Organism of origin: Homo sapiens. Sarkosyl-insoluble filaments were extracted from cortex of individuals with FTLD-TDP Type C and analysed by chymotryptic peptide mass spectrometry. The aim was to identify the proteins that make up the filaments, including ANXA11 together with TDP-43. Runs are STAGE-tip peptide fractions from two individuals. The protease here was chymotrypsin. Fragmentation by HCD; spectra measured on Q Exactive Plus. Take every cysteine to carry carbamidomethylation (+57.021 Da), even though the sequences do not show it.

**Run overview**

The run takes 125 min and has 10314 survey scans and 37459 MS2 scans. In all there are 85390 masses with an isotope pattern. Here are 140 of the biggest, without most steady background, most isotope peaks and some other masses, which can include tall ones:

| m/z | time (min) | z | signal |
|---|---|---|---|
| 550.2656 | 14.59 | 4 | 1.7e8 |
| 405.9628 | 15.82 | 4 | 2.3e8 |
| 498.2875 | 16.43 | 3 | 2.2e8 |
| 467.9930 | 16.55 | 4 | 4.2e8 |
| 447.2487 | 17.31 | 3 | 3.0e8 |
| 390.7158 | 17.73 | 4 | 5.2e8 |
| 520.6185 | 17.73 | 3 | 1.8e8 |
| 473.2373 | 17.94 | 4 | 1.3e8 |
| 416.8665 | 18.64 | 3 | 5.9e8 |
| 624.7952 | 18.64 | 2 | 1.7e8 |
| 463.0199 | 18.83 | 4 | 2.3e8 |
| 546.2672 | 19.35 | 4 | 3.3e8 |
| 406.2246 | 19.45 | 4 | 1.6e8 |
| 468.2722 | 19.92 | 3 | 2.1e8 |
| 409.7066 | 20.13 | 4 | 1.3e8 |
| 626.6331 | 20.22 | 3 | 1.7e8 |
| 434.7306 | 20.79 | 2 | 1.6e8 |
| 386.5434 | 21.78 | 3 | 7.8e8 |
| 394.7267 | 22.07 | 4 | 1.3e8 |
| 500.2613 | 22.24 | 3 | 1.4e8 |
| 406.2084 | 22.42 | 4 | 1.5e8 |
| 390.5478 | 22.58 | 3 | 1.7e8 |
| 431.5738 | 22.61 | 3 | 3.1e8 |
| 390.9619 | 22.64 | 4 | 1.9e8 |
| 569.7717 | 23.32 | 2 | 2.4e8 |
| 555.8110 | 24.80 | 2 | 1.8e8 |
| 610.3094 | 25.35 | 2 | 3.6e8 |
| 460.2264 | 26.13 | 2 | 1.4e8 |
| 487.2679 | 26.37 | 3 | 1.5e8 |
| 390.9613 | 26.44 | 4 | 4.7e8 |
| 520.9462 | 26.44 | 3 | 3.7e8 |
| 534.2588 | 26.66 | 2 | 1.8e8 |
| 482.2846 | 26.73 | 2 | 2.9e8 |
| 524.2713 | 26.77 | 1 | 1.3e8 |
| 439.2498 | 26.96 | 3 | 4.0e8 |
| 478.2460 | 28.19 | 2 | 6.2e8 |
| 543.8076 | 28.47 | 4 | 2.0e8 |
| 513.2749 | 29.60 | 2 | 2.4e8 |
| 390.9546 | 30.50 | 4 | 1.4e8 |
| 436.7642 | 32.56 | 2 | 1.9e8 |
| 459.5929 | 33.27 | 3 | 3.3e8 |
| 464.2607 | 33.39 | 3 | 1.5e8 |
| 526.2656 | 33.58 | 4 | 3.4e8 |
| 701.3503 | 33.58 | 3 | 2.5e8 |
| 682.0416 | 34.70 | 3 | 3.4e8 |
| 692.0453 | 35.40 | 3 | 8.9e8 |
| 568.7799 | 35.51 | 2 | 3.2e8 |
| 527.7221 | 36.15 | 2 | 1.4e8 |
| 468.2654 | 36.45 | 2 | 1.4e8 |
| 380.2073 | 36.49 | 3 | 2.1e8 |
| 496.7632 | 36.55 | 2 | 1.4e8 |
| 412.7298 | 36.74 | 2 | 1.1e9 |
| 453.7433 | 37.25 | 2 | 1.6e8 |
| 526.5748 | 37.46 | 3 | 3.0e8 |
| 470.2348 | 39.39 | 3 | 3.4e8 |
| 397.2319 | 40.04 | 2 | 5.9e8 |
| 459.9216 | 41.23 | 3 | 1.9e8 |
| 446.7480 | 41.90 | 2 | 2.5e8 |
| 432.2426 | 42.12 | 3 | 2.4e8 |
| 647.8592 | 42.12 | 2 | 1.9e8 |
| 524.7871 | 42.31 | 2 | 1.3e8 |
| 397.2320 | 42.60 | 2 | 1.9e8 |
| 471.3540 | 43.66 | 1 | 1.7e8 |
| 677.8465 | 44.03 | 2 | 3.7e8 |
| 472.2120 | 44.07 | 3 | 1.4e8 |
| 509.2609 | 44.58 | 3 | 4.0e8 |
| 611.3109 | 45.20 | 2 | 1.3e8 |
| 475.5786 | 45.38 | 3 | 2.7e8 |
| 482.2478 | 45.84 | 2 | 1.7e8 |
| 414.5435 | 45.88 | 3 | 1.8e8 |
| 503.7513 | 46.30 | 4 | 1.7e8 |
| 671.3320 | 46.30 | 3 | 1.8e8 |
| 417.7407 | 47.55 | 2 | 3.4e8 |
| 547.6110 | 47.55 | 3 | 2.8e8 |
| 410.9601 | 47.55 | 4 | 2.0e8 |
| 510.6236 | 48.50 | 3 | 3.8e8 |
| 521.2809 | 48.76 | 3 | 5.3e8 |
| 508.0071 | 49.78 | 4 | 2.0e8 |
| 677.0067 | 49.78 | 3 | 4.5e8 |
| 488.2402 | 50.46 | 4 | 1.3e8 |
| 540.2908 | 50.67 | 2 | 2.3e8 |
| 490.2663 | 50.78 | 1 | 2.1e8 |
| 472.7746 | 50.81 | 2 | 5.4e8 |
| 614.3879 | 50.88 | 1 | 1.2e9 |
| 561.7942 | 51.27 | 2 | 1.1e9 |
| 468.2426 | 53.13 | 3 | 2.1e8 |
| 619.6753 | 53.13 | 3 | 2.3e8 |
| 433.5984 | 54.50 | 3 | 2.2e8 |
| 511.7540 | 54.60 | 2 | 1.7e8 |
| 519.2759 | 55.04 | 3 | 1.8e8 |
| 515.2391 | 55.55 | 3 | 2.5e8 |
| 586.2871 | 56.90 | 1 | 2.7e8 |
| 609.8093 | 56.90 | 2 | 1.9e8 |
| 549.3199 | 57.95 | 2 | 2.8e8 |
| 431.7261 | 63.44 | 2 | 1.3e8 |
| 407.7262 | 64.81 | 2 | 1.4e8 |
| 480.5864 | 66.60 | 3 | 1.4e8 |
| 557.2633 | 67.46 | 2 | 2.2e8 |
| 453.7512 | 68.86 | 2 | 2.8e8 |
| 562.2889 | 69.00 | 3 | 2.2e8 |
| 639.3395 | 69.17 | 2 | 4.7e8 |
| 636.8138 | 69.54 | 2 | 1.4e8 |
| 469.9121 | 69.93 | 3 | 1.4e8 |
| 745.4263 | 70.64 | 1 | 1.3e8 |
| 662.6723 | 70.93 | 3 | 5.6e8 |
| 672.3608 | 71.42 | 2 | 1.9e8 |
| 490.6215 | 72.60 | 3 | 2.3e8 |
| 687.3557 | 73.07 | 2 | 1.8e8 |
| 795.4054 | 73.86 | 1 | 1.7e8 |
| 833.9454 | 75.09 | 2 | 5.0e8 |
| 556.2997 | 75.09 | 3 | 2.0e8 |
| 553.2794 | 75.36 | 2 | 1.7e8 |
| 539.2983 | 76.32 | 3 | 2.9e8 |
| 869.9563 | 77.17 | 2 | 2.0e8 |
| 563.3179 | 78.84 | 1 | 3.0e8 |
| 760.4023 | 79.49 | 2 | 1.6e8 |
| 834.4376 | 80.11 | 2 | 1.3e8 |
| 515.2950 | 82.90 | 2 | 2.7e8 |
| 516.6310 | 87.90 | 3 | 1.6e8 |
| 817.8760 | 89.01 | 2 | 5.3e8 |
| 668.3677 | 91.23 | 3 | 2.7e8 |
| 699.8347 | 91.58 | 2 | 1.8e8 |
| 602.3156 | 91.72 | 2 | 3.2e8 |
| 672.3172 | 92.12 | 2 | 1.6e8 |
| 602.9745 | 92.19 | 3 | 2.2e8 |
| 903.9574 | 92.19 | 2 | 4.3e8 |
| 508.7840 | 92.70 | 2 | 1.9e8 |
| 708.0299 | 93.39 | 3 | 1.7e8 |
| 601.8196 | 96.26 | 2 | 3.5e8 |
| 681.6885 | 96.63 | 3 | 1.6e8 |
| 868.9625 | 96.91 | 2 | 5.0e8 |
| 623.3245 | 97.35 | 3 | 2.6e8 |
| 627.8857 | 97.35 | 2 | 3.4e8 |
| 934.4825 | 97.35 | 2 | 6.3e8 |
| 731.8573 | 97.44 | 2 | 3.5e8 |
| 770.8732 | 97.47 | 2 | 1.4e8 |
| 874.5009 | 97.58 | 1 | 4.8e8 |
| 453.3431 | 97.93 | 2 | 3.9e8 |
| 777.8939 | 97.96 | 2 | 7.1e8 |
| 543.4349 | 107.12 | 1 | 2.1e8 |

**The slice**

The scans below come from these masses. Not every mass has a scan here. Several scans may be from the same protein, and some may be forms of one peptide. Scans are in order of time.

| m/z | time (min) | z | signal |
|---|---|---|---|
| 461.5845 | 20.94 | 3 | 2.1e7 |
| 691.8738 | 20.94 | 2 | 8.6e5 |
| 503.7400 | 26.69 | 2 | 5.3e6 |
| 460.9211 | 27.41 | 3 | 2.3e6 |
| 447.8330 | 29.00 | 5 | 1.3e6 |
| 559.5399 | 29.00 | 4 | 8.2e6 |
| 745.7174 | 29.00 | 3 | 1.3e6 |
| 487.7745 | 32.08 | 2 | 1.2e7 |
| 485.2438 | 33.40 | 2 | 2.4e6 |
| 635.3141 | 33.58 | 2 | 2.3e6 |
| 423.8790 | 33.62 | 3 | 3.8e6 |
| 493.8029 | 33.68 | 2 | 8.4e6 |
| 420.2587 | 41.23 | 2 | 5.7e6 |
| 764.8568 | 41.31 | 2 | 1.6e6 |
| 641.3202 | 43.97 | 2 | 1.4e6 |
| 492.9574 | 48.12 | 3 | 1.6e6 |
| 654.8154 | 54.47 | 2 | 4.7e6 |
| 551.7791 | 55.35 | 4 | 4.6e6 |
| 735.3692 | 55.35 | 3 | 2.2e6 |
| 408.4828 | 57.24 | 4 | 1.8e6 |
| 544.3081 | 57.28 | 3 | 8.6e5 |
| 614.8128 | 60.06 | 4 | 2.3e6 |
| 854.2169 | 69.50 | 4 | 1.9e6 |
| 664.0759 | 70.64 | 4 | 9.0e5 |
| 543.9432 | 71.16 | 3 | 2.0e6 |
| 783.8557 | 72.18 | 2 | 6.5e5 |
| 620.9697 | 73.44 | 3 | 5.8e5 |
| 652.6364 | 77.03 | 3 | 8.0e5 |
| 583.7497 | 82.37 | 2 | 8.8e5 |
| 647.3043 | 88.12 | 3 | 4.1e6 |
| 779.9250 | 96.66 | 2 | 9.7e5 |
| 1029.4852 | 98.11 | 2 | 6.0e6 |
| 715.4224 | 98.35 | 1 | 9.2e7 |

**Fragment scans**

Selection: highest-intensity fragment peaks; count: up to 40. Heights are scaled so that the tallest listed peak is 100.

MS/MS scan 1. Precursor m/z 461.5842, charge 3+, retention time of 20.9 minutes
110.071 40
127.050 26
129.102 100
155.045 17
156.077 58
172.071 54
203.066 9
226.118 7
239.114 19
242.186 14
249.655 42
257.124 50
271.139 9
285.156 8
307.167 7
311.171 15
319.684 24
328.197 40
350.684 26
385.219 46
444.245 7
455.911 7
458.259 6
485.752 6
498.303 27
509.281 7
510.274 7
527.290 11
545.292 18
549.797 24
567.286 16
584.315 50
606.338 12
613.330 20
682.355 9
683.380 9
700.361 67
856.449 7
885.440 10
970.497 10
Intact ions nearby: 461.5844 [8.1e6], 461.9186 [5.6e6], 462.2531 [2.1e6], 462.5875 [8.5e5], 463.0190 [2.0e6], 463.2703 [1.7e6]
Assigned peaks: y1 +H (156.077), y2 +T (257.124), y3 +K (385.219), y4 +I (498.303), y4^2+ (249.655), y5 +D (613.330), y5^2+ (307.167), y6 +S (700.361), y6^2+ (350.684), y8 +GV (856.449), y9 +N (970.497), y9^2+ (485.752), y10^2+ +K (549.797), y11^2+ +L (606.338), b2 +GN (172.071), b3 +L (285.156), b5 +KN (527.290), b6 +G (584.315), b7 +V (683.380), b9 +SD (885.440), y2-H2O (239.114), y6-H2O (682.355), b2-NH3 (155.045), b5-H2O (509.281), b6-NH3 (567.286), p-NH3^3+ (455.911), internal SD (203.066), internal LK (242.186), internal NGV (271.139), internal SDIK (444.245), internal DIKT (458.259), immonium H (110.071)
Sequence: GNLKNGVSDIKTH, almost certain, 99%

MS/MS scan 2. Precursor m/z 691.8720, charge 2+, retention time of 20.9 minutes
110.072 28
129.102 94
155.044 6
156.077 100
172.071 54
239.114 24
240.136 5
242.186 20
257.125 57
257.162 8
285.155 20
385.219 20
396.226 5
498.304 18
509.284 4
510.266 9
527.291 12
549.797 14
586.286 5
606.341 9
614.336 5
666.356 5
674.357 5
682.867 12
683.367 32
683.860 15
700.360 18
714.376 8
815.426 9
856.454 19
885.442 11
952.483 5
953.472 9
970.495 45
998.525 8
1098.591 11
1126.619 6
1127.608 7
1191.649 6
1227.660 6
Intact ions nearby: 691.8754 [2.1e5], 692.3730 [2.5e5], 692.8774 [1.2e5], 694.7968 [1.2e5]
Same neutral mass as scan 1, in a different charge state and at about the same time. Recurring here: scan 1's y2, y3, y4, y6, y8, y9, y10^2+ and y11^2+.
Assigned peaks: y1 +H (156.077), y2 +T (257.125), y3 +K (385.219), y4 +I (498.304), y6 +SD (700.360), y8 +GV (856.454), y9 +N (970.495), y10 +K (1098.591), y10^2+ (549.797), y11^2+ +L (606.341), b2 +GN (172.071), b3 +L (285.155), b5 +KN (527.291), b9 (885.442), b10 +I (998.525), b11 +K (1126.619), b12 +T (1227.660), b12^2+ (614.336), y2-H2O (239.114), y9-H2O (952.483), y9-NH3 (953.472), b2-NH3 (155.044), b4-NH3 (396.226), b5-H2O (509.284), b5-NH3 (510.266), b7-NH3 (666.356), a3 (257.162), p-H2O^2+ (682.867), internal LK (242.186), immonium H (110.072)
Sequence: GNLKNGVSDIKTH, almost certain, 99%

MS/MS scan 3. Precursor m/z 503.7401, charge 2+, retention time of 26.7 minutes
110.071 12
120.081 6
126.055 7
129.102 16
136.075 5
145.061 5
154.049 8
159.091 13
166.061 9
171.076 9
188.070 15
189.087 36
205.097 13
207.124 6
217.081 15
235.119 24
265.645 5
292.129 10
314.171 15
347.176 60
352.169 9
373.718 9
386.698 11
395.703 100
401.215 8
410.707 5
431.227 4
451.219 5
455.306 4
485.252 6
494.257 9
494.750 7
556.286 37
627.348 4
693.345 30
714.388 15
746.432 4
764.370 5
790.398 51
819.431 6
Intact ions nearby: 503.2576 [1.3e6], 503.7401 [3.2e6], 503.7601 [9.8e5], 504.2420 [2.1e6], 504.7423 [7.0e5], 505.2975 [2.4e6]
Assigned peaks: y3 +RFY (485.252), y4 +A (556.286), y5 +H (693.345), y5^2+ (347.176), y6 +P (790.398), y6^2+ (395.703), b2 +SE (217.081), y7-H2O^2+ (451.219), a2 (189.087), internal PH-CO (207.124), internal PH (235.119), immonium H (110.071), immonium F (120.081), immonium Y (136.075)
Sequence: SEPHARFY, almost certain, 99%

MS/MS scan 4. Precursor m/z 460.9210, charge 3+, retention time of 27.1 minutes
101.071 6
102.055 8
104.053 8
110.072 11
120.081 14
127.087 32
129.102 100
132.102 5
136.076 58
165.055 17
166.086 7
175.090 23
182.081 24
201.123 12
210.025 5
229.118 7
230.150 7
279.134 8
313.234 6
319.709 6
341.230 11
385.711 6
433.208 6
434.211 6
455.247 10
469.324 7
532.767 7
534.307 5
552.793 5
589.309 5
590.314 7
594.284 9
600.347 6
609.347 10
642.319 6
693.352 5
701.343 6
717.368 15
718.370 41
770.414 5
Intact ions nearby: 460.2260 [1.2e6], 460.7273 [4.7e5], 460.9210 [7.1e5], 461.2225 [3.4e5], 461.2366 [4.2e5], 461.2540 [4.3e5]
Assigned peaks: y1 +Y (182.081), b3 +RAI (341.230), b4 +K (469.324), b7 +EGD (770.414), b7^2+ (385.711), b11^2+ (600.347), a3 (313.234), p-NH3^3+ (455.247), immonium E (102.055), immonium Y (136.076)
Sequence: RAIKEGDLSTKY, highly likely, 85%

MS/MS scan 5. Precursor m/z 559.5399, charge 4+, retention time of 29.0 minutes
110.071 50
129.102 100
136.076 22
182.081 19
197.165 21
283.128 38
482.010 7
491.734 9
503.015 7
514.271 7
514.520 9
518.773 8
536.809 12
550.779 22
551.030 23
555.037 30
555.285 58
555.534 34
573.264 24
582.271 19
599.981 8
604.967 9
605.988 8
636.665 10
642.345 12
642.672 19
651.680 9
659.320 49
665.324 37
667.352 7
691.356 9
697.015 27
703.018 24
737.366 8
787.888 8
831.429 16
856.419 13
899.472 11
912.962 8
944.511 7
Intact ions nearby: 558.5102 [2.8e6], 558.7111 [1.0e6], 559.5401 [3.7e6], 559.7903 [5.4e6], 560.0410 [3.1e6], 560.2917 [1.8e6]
Assigned peaks: y1 +Y (182.081), y2 +T (283.128), y9^2+ (582.271), y17^3+ (665.324), y18^3+ +I (703.018), b10^2+ (536.809), b16^3+ (605.988), b17^3+ +H (651.680), y9-H2O^2+ (573.264), b16-H2O^2+ (899.472), p-H2O^4+ (555.037), p-NH3^4+ (555.285), immonium H (110.071), immonium Y (136.076), p-NH3^4+ iso1 (555.534)
Sequence: KISTKSVGRDEREDITHTY, highly likely, 90%

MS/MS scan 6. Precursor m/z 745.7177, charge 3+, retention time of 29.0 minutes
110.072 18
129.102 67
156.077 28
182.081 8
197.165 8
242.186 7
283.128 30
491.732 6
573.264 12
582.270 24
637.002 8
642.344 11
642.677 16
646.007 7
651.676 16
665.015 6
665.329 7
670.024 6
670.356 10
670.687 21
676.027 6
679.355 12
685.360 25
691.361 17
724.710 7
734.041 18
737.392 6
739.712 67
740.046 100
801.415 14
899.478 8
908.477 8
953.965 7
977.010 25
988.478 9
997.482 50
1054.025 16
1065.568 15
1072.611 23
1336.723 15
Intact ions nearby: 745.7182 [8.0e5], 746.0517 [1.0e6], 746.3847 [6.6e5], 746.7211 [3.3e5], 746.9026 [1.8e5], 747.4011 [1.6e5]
Same neutral mass as scan 5, in a different charge state and at about the same time. The peaks in common include scan 5's y1, y2 and y9^2+.
Assigned peaks: y1 +Y (182.081), y2 +T (283.128), y9^2+ (582.270), y16^2+ (953.965), y17^2+ +S (997.482), y18^2+ +I (1054.025), b2 +KI (242.186), b10 (1072.611), b14^2+ (801.415), b16^2+ +IT (908.477), b17^2+ +H (977.010), y9-H2O^2+ (573.264), y17-H2O^2+ (988.478), b16-H2O^2+ (899.478), p-H2O^3+ (739.712), p-NH3^3+ (740.046), immonium H (110.072)
Sequence: KISTKSVGRDEREDITHTY, highly likely, 90%

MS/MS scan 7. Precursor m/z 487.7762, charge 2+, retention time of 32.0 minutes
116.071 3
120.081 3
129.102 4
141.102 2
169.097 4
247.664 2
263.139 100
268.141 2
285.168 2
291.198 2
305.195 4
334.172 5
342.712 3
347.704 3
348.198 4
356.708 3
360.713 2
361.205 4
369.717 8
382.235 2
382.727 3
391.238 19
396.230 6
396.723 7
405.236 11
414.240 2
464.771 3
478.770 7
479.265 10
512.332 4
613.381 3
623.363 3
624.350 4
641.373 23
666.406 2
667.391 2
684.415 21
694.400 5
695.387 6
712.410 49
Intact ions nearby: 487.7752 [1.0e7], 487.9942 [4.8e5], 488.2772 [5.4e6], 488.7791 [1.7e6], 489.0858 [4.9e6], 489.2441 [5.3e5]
Assigned peaks: y2 +PF (263.139), y3 +A (334.172), b2 +QR (285.168), b4 +KV (512.332), b5 +E (641.373), b6 +A (712.410), b6^2+ (356.708), b7^2+ +P (405.236), b2-NH3 (268.141), b4-H2O^2+ (247.664), b5-H2O (623.363), b5-NH3 (624.350), b6-H2O (694.400), b6-NH3 (695.387), b6-H2O^2+ (347.704), b6-NH3^2+ (348.198), b7-NH3^2+ (396.723), a5 (613.381), a6 (684.415), p-H2O^2+ (478.770), p-NH3^2+ (479.265), internal AP-CO (141.102), internal AP (169.097), immonium F (120.081)
Sequence: QRKVEAPF, almost certain, 99%

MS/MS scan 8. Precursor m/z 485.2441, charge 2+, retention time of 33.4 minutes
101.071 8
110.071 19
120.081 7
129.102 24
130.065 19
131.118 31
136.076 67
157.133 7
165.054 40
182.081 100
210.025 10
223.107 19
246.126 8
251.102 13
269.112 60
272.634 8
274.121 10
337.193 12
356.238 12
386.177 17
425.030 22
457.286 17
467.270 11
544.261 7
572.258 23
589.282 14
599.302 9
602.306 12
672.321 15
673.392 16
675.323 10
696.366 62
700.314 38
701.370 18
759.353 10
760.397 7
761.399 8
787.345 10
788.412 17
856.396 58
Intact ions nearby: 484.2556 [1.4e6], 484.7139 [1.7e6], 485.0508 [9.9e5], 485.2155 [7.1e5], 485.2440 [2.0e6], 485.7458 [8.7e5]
Assigned peaks: y1 +Y (182.081), y2 +S (269.112), y6 (696.366), y7 +C (856.396), b2 +LC (274.121), b5 +ART (602.306), b6 +V (701.370), b7 +S (788.412), y2-H2O (251.102), a2 (246.126), immonium Y (136.076)
Sequence: LCARTVSY, almost certain, 99%

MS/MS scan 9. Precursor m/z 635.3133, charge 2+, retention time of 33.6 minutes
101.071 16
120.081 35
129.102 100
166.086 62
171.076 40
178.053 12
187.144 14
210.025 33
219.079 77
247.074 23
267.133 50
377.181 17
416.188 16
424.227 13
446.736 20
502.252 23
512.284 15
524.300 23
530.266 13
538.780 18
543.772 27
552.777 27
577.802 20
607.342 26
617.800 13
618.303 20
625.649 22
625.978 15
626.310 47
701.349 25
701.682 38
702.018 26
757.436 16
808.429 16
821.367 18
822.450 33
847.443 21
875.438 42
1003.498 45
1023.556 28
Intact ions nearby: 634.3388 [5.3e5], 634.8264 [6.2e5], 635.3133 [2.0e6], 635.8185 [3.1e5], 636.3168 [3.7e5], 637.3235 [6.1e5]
Assigned peaks: y1 +F (166.086), y2 +T (267.133), y7 (808.429), y9 +SK (1023.556), y9^2+ (512.284), y10^2+ +M (577.802), b2 +DM (247.074), b5 +SKR (618.303), b8 +TGV (875.438), b9 +Q (1003.498), b9^2+ (502.252), b10^2+ +T (552.777), y3-H2O (377.181), b10-H2O^2+ (543.772), a2 (219.079), a8 (847.443), p-H2O^2+ (626.310), immonium Q (101.071), immonium F (120.081)
Sequence: DMSKRTGVQTF, almost certain, 99%

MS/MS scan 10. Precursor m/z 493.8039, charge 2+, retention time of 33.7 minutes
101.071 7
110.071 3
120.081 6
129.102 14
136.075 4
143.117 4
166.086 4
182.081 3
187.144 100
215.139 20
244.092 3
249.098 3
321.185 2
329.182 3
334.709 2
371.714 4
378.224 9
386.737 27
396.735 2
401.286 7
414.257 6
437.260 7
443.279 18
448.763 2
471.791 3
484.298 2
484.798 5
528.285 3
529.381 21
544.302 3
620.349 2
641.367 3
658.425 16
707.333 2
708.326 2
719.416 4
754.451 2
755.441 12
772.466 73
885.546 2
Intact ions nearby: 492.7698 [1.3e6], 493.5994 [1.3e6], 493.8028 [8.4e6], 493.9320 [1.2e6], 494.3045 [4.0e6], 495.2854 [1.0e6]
Assigned peaks: y3 +RIL (401.286), y4 +K (529.381), y5 +E (658.425), y6 +N (772.466), y6^2+ (386.737), y7 +L (885.546), y7^2+ (443.279), b2 +TL (215.139), b3 +N (329.182), b6^2+ +EKR (371.714), y6-H2O (754.451), y6-NH3 (755.441), y6-NH3^2+ (378.224), a2 (187.144), p-H2O^2+ (484.798), internal NE (244.092), internal NEKR (528.285)
Sequence: TLNEKRIL, almost certain, 99%

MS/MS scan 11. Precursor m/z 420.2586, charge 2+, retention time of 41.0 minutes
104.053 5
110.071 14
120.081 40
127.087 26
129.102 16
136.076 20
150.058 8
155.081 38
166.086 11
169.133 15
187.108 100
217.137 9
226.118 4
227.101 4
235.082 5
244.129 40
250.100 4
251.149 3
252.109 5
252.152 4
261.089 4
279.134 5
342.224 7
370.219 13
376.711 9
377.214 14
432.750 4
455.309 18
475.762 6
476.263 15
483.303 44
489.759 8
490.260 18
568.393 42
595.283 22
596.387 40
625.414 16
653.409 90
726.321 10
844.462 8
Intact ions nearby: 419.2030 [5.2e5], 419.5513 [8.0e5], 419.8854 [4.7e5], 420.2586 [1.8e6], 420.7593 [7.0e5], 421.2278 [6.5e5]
Assigned peaks: y2 +PA (187.108), y3 +G (244.129), b3 +RNV (370.219), b4 +I (483.303), b5 +I (596.387), b6 +G (653.409), y3-H2O (226.118), a3 (342.224), a4 (455.309), a5 (568.393), a6 (625.414), internal GP-CO (127.087), internal GP (155.081)
Sequence: RNVIIGPA, almost certain, 99%

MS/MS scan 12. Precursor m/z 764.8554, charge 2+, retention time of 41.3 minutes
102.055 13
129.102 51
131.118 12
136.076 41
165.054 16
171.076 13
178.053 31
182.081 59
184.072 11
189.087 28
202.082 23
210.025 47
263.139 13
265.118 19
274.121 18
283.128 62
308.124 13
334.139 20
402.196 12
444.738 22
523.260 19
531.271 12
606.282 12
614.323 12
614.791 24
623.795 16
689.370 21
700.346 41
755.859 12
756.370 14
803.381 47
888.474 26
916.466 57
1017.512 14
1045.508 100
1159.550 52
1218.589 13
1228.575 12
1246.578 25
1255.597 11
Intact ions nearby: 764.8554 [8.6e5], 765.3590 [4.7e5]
Assigned peaks: y1 +Y (182.081), y2 +T (283.128), y11 (1255.597), b2 +LC (274.121), b4 +TR (531.271), b7 +ASN (803.381), b7^2+ (402.196), b8 +L (916.466), b9 +E (1045.508), b9^2+ (523.260), b10 +N (1159.550), b11 +S (1246.578), b11^2+ (623.795), y2-H2O (265.118), b11-H2O (1228.575), b11-H2O^2+ (614.791), a8 (888.474), a9 (1017.512), a11 (1218.589), internal ST-H2O (171.076), internal SN-H2O (184.072), internal ST (189.087), internal SN (202.082), immonium E (102.055), immonium Y (136.076)
Sequence: LCTRASNLENSTY, almost certain, 99%

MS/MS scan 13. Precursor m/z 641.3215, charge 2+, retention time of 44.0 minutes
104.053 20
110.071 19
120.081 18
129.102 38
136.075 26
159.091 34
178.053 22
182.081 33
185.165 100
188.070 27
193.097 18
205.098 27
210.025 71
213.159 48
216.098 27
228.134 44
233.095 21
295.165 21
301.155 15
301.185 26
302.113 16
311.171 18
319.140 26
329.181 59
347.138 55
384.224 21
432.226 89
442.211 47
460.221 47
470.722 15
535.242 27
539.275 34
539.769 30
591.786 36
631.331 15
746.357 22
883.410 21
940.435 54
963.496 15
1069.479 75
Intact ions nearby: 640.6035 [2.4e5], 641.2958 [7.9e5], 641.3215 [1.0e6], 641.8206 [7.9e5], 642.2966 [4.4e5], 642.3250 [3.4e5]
Assigned peaks: y1 +W (205.098), y2 +N (319.140), y5 +RGV (631.331), y6 +D (746.357), y7 +H (883.410), y7^2+ (442.211), y8 +G (940.435), y8^2+ (470.722), y9 +E (1069.479), y9^2+ (535.242), y10^2+ +L (591.786), b2 +VL (213.159), b9 (963.496), b10^2+ +N (539.275), y2-NH3 (302.113), a2 (185.165), immonium H (110.071), immonium W (159.091)
Sequence: VLEGHDRGVNW, almost certain, 99%

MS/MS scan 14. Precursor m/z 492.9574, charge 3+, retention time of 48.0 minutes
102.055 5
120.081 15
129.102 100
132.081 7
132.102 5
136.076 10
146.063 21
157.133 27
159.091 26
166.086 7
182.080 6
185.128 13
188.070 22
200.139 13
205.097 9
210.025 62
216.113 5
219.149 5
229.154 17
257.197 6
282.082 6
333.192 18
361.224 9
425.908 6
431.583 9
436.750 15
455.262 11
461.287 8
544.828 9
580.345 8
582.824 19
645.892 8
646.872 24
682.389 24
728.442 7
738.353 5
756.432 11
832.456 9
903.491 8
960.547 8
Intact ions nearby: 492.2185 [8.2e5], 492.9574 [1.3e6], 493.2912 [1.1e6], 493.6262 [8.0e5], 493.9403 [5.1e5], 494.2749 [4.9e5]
Assigned peaks: y1 +W (205.097), y2 +K (333.192), y3 +K (461.287), y5^2+ +FL (361.224), y9^2+ (582.824), y10^2+ +K (646.872), y10^3+ (431.583), y11^2+ +A (682.389), y11^3+ (455.262), b2 +LA (185.128), b7 (756.432), b8 +F (903.491), a2 (157.133), immonium E (102.055), immonium F (120.081), immonium W (159.091)
Sequence: LAKAKEDFLKKW, almost certain, 99%

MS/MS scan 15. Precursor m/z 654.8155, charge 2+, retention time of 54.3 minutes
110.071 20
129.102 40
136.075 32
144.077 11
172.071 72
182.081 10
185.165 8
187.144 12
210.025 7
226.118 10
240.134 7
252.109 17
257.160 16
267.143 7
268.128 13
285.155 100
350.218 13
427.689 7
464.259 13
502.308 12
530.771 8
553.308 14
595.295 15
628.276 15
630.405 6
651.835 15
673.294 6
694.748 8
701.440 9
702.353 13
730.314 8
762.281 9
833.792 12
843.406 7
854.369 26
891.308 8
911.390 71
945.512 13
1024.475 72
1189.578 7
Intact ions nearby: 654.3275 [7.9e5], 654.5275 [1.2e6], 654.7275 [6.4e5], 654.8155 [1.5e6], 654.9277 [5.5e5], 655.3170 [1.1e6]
Assigned peaks: y1 +Y (182.081), y5 (628.276), y7 +PE (854.369), y7^2+ (427.689), y8 +G (911.390), y9 +L (1024.475), b2 +NG (172.071), b3 +I (285.155), b3-H2O (267.143), b3-NH3 (268.128), a2 (144.077), a3 (257.160), internal PECGTK (673.294), immonium Y (136.075)
Sequence: NGILGPECGTKY, almost certain, 99%

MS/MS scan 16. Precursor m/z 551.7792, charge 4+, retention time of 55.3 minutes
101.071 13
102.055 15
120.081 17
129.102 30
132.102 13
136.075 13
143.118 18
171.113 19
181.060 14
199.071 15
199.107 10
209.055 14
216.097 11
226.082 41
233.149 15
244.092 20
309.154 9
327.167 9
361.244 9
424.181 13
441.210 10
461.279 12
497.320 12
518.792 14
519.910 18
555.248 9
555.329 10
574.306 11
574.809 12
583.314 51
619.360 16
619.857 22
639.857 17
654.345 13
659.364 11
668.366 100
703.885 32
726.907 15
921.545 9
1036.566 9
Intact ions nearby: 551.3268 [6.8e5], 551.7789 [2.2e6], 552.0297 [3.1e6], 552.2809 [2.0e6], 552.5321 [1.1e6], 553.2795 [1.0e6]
Assigned peaks: y1 +L (132.102), y2 +T (233.149), y3 +K (361.244), y7 (921.545), y7^2+ (461.279), y8^2+ +D (518.792), y9^2+ +E (583.314), y10^2+ +L (639.857), y11^2+ +G (668.366), y12^2+ +A (703.885), y17^3+ (654.345), b2 +EN (244.092), y9-H2O^2+ (574.306), y11-H2O^2+ (659.364), b2-H2O (226.082), b4-H2O (424.181), a1 (102.055), a2 (216.097), internal GL-CO (143.118), internal GL (171.113), internal PT (199.107), internal PTQ-H2O (309.154), internal PTQ (327.167), internal NPTQ (441.210), internal PTQNN (555.248), immonium Q (101.071), immonium F (120.081), y9-H2O^2+ iso1 (574.809)
Sequence: ENPTQNNAGLEDFERKKTL, almost certain, 99%

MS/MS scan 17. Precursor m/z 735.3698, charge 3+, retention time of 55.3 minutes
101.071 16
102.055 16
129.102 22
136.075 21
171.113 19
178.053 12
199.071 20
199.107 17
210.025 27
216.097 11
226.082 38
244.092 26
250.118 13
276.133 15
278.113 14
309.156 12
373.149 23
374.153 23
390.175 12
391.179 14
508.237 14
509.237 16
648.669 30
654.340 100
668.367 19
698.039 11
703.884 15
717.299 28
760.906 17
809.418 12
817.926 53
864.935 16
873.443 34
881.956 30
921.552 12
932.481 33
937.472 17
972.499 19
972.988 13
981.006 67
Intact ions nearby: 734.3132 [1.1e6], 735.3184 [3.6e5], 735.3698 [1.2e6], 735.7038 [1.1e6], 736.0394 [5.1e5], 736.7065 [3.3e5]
The same neutral mass as scan 16, in a different charge state and at about the same time. Recurring here: scan 16's b2, y7, y11^2+, y12^2+ and y17^3+.
Assigned peaks: y7 (921.552), y11^2+ (668.367), y12^2+ +A (703.884), y13^2+ +N (760.906), y14^2+ +N (817.926), y15^2+ +Q (881.956), y16^2+ +T (932.481), y17^2+ +P (981.006), y17^3+ (654.340), b2 +EN (244.092), y14-NH3^2+ (809.418), y15-NH3^2+ (873.443), y17-NH3^2+ (972.499), b2-H2O (226.082), a1 (102.055), a2 (216.097), internal GL (171.113), internal PT (199.107), immonium Q (101.071)
Sequence: ENPTQNNAGLEDFERKKTL, highly likely, 90%

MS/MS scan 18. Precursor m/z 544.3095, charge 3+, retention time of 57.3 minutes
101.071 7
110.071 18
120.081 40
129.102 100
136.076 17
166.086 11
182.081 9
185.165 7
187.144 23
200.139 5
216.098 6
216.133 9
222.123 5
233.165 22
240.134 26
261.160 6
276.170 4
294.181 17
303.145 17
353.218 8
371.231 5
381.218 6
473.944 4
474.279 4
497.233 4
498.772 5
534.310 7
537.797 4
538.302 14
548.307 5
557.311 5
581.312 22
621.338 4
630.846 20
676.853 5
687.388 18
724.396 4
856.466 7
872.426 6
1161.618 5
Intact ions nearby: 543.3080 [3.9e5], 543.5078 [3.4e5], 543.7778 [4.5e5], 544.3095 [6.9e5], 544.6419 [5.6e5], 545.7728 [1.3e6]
Assigned peaks: y1 +F (166.086), y2 +H (303.145), y9^2+ (537.797), y10 +S (1161.618), y10^2+ (581.312), y11^2+ +V (630.846), y12^2+ +I (687.388), b3 +EKI (371.231), b2-H2O (240.134), b3-H2O (353.218), p-H2O^3+ (538.302), immonium H (110.071), immonium F (120.081)
Sequence: EKIVSGKVRFPSHF, highly likely, 90%

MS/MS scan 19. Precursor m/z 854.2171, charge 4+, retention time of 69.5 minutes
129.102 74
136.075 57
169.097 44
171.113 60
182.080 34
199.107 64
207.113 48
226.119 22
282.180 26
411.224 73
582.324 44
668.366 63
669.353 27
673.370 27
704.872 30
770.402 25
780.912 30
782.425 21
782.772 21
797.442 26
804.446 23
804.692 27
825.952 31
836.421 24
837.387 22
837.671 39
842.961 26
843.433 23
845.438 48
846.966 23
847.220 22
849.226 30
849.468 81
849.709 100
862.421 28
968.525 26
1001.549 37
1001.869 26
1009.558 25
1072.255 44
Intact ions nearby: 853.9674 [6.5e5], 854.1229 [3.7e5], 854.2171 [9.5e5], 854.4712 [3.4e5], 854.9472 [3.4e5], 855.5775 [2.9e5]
Assigned peaks: no ion series assigned
Sequence: no confident match

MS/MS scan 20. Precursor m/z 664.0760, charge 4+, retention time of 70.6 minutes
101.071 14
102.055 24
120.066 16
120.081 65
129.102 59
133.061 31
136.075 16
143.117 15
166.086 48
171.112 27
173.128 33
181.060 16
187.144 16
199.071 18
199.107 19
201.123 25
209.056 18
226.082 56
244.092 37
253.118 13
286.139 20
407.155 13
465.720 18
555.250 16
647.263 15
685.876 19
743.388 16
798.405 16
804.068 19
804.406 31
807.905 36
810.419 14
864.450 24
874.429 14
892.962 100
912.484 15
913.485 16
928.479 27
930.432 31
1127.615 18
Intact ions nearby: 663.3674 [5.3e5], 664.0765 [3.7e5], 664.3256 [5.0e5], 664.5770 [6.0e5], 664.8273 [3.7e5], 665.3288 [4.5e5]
Relative to scan 16, this peptide measures about 449.19 Da heavier. The peaks in common include scan 16's b2. Shifted by that mass, divided by the ion's charge: scan 16's y7^2+ to 685.876 (y12^2+ here), y8^2+ to 743.388 (y13^2+ here), y9^2+ to 807.905 (y14^2+ here), y10^2+ to 864.450 (y15^2+ here), y11^2+ to 892.962 (y16^2+ here).
Assigned peaks: y1 +F (166.086), y2 +S (253.118), y12^2+ (685.876), y13^2+ +D (743.388), y14^2+ +E (807.905), y15^2+ +L (864.450), y16^2+ +G (892.962), y17^2+ +A (928.479), y22^3+ (804.068), b2 +EN (244.092), b2-H2O (226.082), a1 (102.055), internal GL-CO (143.117), internal GL (171.112), internal PT (199.107), internal PTQNN (555.250), immonium Q (101.071), immonium F (120.081), y22^3+ iso1 (804.406)
Sequence: ENPTQNNAGLEDFERKKTLGTGSF, highly likely, 90%

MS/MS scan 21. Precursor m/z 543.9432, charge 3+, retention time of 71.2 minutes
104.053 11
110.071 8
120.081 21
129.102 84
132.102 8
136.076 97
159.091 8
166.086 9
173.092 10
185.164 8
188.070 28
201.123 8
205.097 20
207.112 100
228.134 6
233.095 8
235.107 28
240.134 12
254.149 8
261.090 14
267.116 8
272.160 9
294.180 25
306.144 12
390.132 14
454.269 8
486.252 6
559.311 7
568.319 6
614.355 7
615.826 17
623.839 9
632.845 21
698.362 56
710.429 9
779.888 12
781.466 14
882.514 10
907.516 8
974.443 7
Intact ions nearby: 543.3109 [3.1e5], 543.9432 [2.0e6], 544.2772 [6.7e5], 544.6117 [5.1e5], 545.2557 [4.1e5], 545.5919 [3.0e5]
Assigned peaks: y1 +F (166.086), y2 +K (294.180), y7 (907.516), y7^2+ (454.269), y9^2+ +EV (568.319), y10^2+ +E (632.845), y11^2+ +M (698.362), y12^2+ +Y (779.888), b2 +AY (235.107), y9-H2O^2+ (559.311), y10-H2O^2+ (623.839), a2 (207.112), internal ME-CO (233.095), internal ME (261.090), internal MEE (390.132), internal EEVK (486.252), immonium M (104.053), immonium F (120.081), immonium Y (136.076)
Sequence: AYMEEVKEEVKKF, almost certain, 99%

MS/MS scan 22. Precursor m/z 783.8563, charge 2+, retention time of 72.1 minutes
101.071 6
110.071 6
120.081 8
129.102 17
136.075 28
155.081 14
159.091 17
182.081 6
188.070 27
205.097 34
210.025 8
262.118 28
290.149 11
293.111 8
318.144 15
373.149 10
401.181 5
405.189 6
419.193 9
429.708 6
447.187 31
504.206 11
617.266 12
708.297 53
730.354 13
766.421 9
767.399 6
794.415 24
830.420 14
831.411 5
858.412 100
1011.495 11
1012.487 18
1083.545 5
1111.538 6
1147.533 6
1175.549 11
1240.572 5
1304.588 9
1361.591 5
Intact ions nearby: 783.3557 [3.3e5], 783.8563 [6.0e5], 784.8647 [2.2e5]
Assigned peaks: y1 +W (205.097), y2 +G (262.118), y6 (708.297), b3 +M(ox)TR (405.189), b5 +PD (617.266), b6 +L (730.354), b7 +Q (858.412), b7^2+ (429.708), b9 +PG (1012.487), b10 +Y (1175.549), b11 +E (1304.588), y3-H2O (373.149), b7-CH4SO (794.415), a7 (830.420), internal PG (155.081), internal YE (293.111), internal PGY (318.144), internal PGYE (447.187), internal PGYEG (504.206), immonium Q (101.071), immonium Y (136.075), immonium W (159.091)
Sequence: M(ox)TRPDLQPGYEGW picked at isotope +1, almost certain, 99%

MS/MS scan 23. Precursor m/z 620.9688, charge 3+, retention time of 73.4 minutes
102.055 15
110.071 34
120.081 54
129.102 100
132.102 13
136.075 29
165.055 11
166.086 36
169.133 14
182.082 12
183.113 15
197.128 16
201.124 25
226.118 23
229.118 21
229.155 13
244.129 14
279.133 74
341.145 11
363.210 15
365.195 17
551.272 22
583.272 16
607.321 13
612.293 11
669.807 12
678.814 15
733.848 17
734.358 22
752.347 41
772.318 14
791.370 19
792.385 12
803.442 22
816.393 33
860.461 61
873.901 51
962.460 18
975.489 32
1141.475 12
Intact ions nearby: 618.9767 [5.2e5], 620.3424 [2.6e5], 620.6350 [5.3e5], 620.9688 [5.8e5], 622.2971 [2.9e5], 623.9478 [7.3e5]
Assigned peaks: y1 +F (166.086), y5 (607.321), y7 +PV (803.442), y8 +G (860.461), y9 +D (975.489), y12^2+ +DEH (678.814), y13^2+ +F (752.347), y14^2+ +K (816.393), y15^2+ +D (873.901), b2 +ID (229.118), b13^2+ (733.848), y11-H2O^2+ (612.293), y12-H2O^2+ (669.807), b4-NH3^2+ (244.129), a2 (201.124), internal PV-CO (169.133), internal PV (197.128), immonium E (102.055), immonium H (110.071), immonium F (120.081)
Sequence: IDKFDEHDGPVRGIDF picked at isotope +1, almost certain, 99%

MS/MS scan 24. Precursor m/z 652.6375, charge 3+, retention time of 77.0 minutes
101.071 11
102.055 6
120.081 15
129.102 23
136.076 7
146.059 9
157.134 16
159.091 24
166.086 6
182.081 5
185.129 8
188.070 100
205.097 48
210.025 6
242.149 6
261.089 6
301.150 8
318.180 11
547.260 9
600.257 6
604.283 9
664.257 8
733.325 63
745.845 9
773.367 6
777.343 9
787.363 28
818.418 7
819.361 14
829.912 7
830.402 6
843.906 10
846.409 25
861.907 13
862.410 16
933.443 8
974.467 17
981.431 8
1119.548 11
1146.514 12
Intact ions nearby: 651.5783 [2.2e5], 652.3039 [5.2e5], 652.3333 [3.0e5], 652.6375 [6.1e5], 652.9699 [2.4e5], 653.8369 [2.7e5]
Assigned peaks: y1 +W (205.097), y2 +I (318.180), y8 (981.431), b4 (547.260), b5 +G (604.283), b6 +E (733.325), b7 +I (846.409), b8 +Q (974.467), b10 +GD (1146.514), b13^2+ +KSE (745.845), b14^2+ +M(ox) (819.361), a7 (818.418), internal IQ (242.149), internal GDK (301.150), immonium Q (101.071), immonium E (102.055), immonium F (120.081), immonium W (159.091)
Sequence: RNEFGEIQGDKSEM(ox)IW picked at isotope +1, almost certain, 99%

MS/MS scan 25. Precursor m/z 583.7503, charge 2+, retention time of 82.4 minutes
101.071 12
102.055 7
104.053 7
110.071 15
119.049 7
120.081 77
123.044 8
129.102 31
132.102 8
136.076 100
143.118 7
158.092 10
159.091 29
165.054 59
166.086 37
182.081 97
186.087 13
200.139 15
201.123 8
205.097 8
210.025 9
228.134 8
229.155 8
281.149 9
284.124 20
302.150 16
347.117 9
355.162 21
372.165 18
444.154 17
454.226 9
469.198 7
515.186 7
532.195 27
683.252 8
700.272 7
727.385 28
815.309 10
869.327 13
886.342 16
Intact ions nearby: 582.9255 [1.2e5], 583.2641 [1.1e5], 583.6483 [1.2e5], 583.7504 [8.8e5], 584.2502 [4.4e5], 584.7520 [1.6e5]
Assigned peaks: y1 +Y (182.081), y2 +V (281.149), b2 +NA (186.087), b3 +W (372.165), b4 +C (532.195), b7 +PAD (815.309), b8 +A (886.342), b6-NH3 (683.252), b8-NH3 (869.327), a2 (158.092), internal PAD (284.124), internal WC (347.117), internal PADA (355.162), internal CPAD (444.154), internal PADAV (454.226), immonium Y (136.076), immonium W (159.091)
Sequence: NAWCPADAVY, almost certain, 99%

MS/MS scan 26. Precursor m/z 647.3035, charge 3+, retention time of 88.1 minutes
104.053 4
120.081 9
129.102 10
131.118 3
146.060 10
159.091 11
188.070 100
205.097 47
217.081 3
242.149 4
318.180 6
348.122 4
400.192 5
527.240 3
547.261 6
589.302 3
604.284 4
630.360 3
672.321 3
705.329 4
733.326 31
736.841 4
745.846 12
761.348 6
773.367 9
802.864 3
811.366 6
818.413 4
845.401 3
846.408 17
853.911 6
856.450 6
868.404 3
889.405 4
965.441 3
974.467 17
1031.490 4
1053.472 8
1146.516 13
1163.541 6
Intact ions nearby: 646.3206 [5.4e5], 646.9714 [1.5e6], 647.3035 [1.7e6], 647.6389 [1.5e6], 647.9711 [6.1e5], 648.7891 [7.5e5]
Assigned peaks: y1 +W (205.097), y2 +I (318.180), y8 (965.441), b3 +RNE (400.192), b4 +F (547.261), b5 +G (604.284), b6 +E (733.326), b7 +I (846.408), b8 +Q (974.467), b9 +G (1031.490), b10 +D (1146.516), b13^2+ +KSE (745.846), b14^2+ +M (811.366), y13-H2O^2+ (761.348), b12-H2O^2+ (672.321), b13-H2O^2+ (736.841), a6 (705.329), a7 (818.413), internal SE (217.081), internal IQ (242.149), internal SEM (348.122), immonium M (104.053), immonium F (120.081), immonium W (159.091)
Sequence: RNEFGEIQGDKSEMIW picked at isotope +1, almost certain, 99%

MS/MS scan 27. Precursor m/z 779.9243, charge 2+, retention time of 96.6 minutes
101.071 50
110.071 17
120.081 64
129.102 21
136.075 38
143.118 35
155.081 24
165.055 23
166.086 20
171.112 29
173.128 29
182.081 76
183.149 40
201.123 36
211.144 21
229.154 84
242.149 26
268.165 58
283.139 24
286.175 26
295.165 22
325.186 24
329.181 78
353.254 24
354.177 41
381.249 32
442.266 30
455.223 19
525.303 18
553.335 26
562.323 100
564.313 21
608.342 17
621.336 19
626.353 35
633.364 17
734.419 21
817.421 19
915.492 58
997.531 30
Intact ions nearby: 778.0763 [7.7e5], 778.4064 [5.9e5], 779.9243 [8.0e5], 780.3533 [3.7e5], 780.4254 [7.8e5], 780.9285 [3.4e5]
Assigned peaks: y1 +Y (182.081), y2 +L (295.165), y5 +PIG (562.323), y6 +A (633.364), y9 +PAN (915.492), b2 +SL (201.123), b3 +Q (329.181), b4 +L (442.266), b10 (997.531), b5-H2O (525.303), b6-H2O (626.353), a2 (173.128), internal IG-CO (143.118), internal IG (171.112), internal PI-CO (183.149), internal PI (211.144), internal LQ (242.149), internal PIG (268.165), internal PAN (283.139), internal PANA (354.177), internal PIGL (381.249), internal PANAPI (564.313), immonium Q (101.071), immonium Y (136.075)
Sequence: SLQLTTPANAPIGLY, almost certain, 99%

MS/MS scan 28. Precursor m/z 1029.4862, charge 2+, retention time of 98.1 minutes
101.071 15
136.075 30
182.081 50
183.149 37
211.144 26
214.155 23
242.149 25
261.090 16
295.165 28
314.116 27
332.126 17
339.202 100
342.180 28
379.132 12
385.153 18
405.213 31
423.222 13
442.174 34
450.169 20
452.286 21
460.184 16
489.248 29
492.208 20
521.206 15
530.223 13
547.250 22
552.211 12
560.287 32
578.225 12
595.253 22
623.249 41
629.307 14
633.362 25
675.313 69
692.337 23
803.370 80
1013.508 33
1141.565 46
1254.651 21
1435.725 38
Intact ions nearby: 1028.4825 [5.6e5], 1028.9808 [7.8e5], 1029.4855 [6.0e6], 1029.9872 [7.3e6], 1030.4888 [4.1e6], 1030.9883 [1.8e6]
Assigned peaks: y1 +Y (182.081), y2 +I (295.165), y3 +Q (423.222), y5 +PI (633.362), y12 (1435.725), b2 +EM (261.090), b3 +A (332.126), b5 +AG (460.184), b6 +Y (623.249), y3-H2O (405.213), b3-H2O (314.116), b4-H2O (385.153), b5-H2O (442.174), a6 (595.253), internal QPI (339.202), internal PPF (342.180), internal PIQI (452.286), internal PPFF (489.248), internal PPFFA (560.287), internal PPFFAD (675.313), immonium Q (101.071), immonium Y (136.075)
Sequence: EMAAGYPPFFADQPIQIY, highly likely, 90%

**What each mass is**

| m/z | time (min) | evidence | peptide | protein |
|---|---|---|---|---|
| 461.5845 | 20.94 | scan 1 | GNLKNGVSDIKTH | PRKACB |
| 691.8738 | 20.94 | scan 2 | GNLKNGVSDIKTH | PRKACB |
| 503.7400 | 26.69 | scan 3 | SEPHARFY | PRKACB (or a close relative) |
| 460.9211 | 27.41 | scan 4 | RAIKEGDLSTKY | TGM2 |
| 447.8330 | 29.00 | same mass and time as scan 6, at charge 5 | KISTKSVGRDEREDITHTY | TGM2 |
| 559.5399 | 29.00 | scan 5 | KISTKSVGRDEREDITHTY | TGM2 |
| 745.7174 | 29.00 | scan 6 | KISTKSVGRDEREDITHTY | TGM2 |
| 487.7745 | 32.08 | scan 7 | QRKVEAPF | PRKACB (or a close relative) |
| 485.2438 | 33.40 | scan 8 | LCARTVSY | TGM2 |
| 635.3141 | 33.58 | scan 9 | DMSKRTGVQTF | COPA |
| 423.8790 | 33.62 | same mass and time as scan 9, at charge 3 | DMSKRTGVQTF | COPA |
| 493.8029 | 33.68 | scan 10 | TLNEKRIL | PRKACB (or a close relative) |
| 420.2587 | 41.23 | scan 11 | RNVIIGPA | TGM2 |
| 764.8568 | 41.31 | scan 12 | LCTRASNLENSTY | COPA |
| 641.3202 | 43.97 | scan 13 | VLEGHDRGVNW | COPA |
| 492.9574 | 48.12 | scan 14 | LAKAKEDFLKKW | PRKACB (or a close relative) |
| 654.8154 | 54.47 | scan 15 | NGILGPECGTKY | TGM2 |
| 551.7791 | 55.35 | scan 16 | ENPTQNNAGLEDFERKKTL | PRKACB |
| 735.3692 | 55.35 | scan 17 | ENPTQNNAGLEDFERKKTL | PRKACB |
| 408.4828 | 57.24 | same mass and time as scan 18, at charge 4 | EKIVSGKVRFPSHF | PRKACB (or a close relative) |
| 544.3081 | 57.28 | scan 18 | EKIVSGKVRFPSHF | PRKACB (or a close relative) |
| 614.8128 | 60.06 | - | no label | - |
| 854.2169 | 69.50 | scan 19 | no label | - |
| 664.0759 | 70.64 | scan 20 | ENPTQNNAGLEDFERKKTLGTGSF | PRKACB |
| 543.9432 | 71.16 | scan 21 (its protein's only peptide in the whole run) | AYMEEVKEEVKKF | DDX46 (rests on one peptide) |
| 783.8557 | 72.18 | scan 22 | M(ox)TRPDLQPGYEGW picked at isotope +1 | TGM2 |
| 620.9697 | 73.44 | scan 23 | IDKFDEHDGPVRGIDF picked at isotope +1 | COPA |
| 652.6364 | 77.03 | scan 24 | RNEFGEIQGDKSEM(ox)IW picked at isotope +1 | TGM2 |
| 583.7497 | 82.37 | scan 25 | NAWCPADAVY | TGM2 |
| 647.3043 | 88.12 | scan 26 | RNEFGEIQGDKSEMIW picked at isotope +1 | TGM2 |
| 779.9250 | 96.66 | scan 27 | SLQLTTPANAPIGLY | TGM2 |
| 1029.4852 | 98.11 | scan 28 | EMAAGYPPFFADQPIQIY | PRKACB (or a close relative) |
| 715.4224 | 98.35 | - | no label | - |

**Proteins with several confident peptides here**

- Scans 1, 2, 3, 7, 10, 14, 16, 17, 18, 20 and 28: 9 peptides of cAMP-dependent protein kinase catalytic subunit beta (PRKACB, P22694). These scans cover residues 20-55, 89-96, 140-147, 231-262, 283-295 and 308-315 of its 351 residues. 6 of the peptides could also come from a close relative.
- Scans 4, 5, 6, 8, 11, 15, 22, 24, 25, 26 and 27: 9 peptides of Protein-glutamine gamma-glutamyltransferase 2 (TGM2, P21980). These scans cover residues 101-115, 140-149, 317-332, 342-354, 377-388, 425-443, 509-528 and 680-687 of its 687 residues.
- Scans 9, 12, 13 and 23: 4 peptides of Coatomer subunit alpha (COPA, P53621). These scans cover residues 44-59, 200-210, 277-287 and 379-391 of its 1224 residues.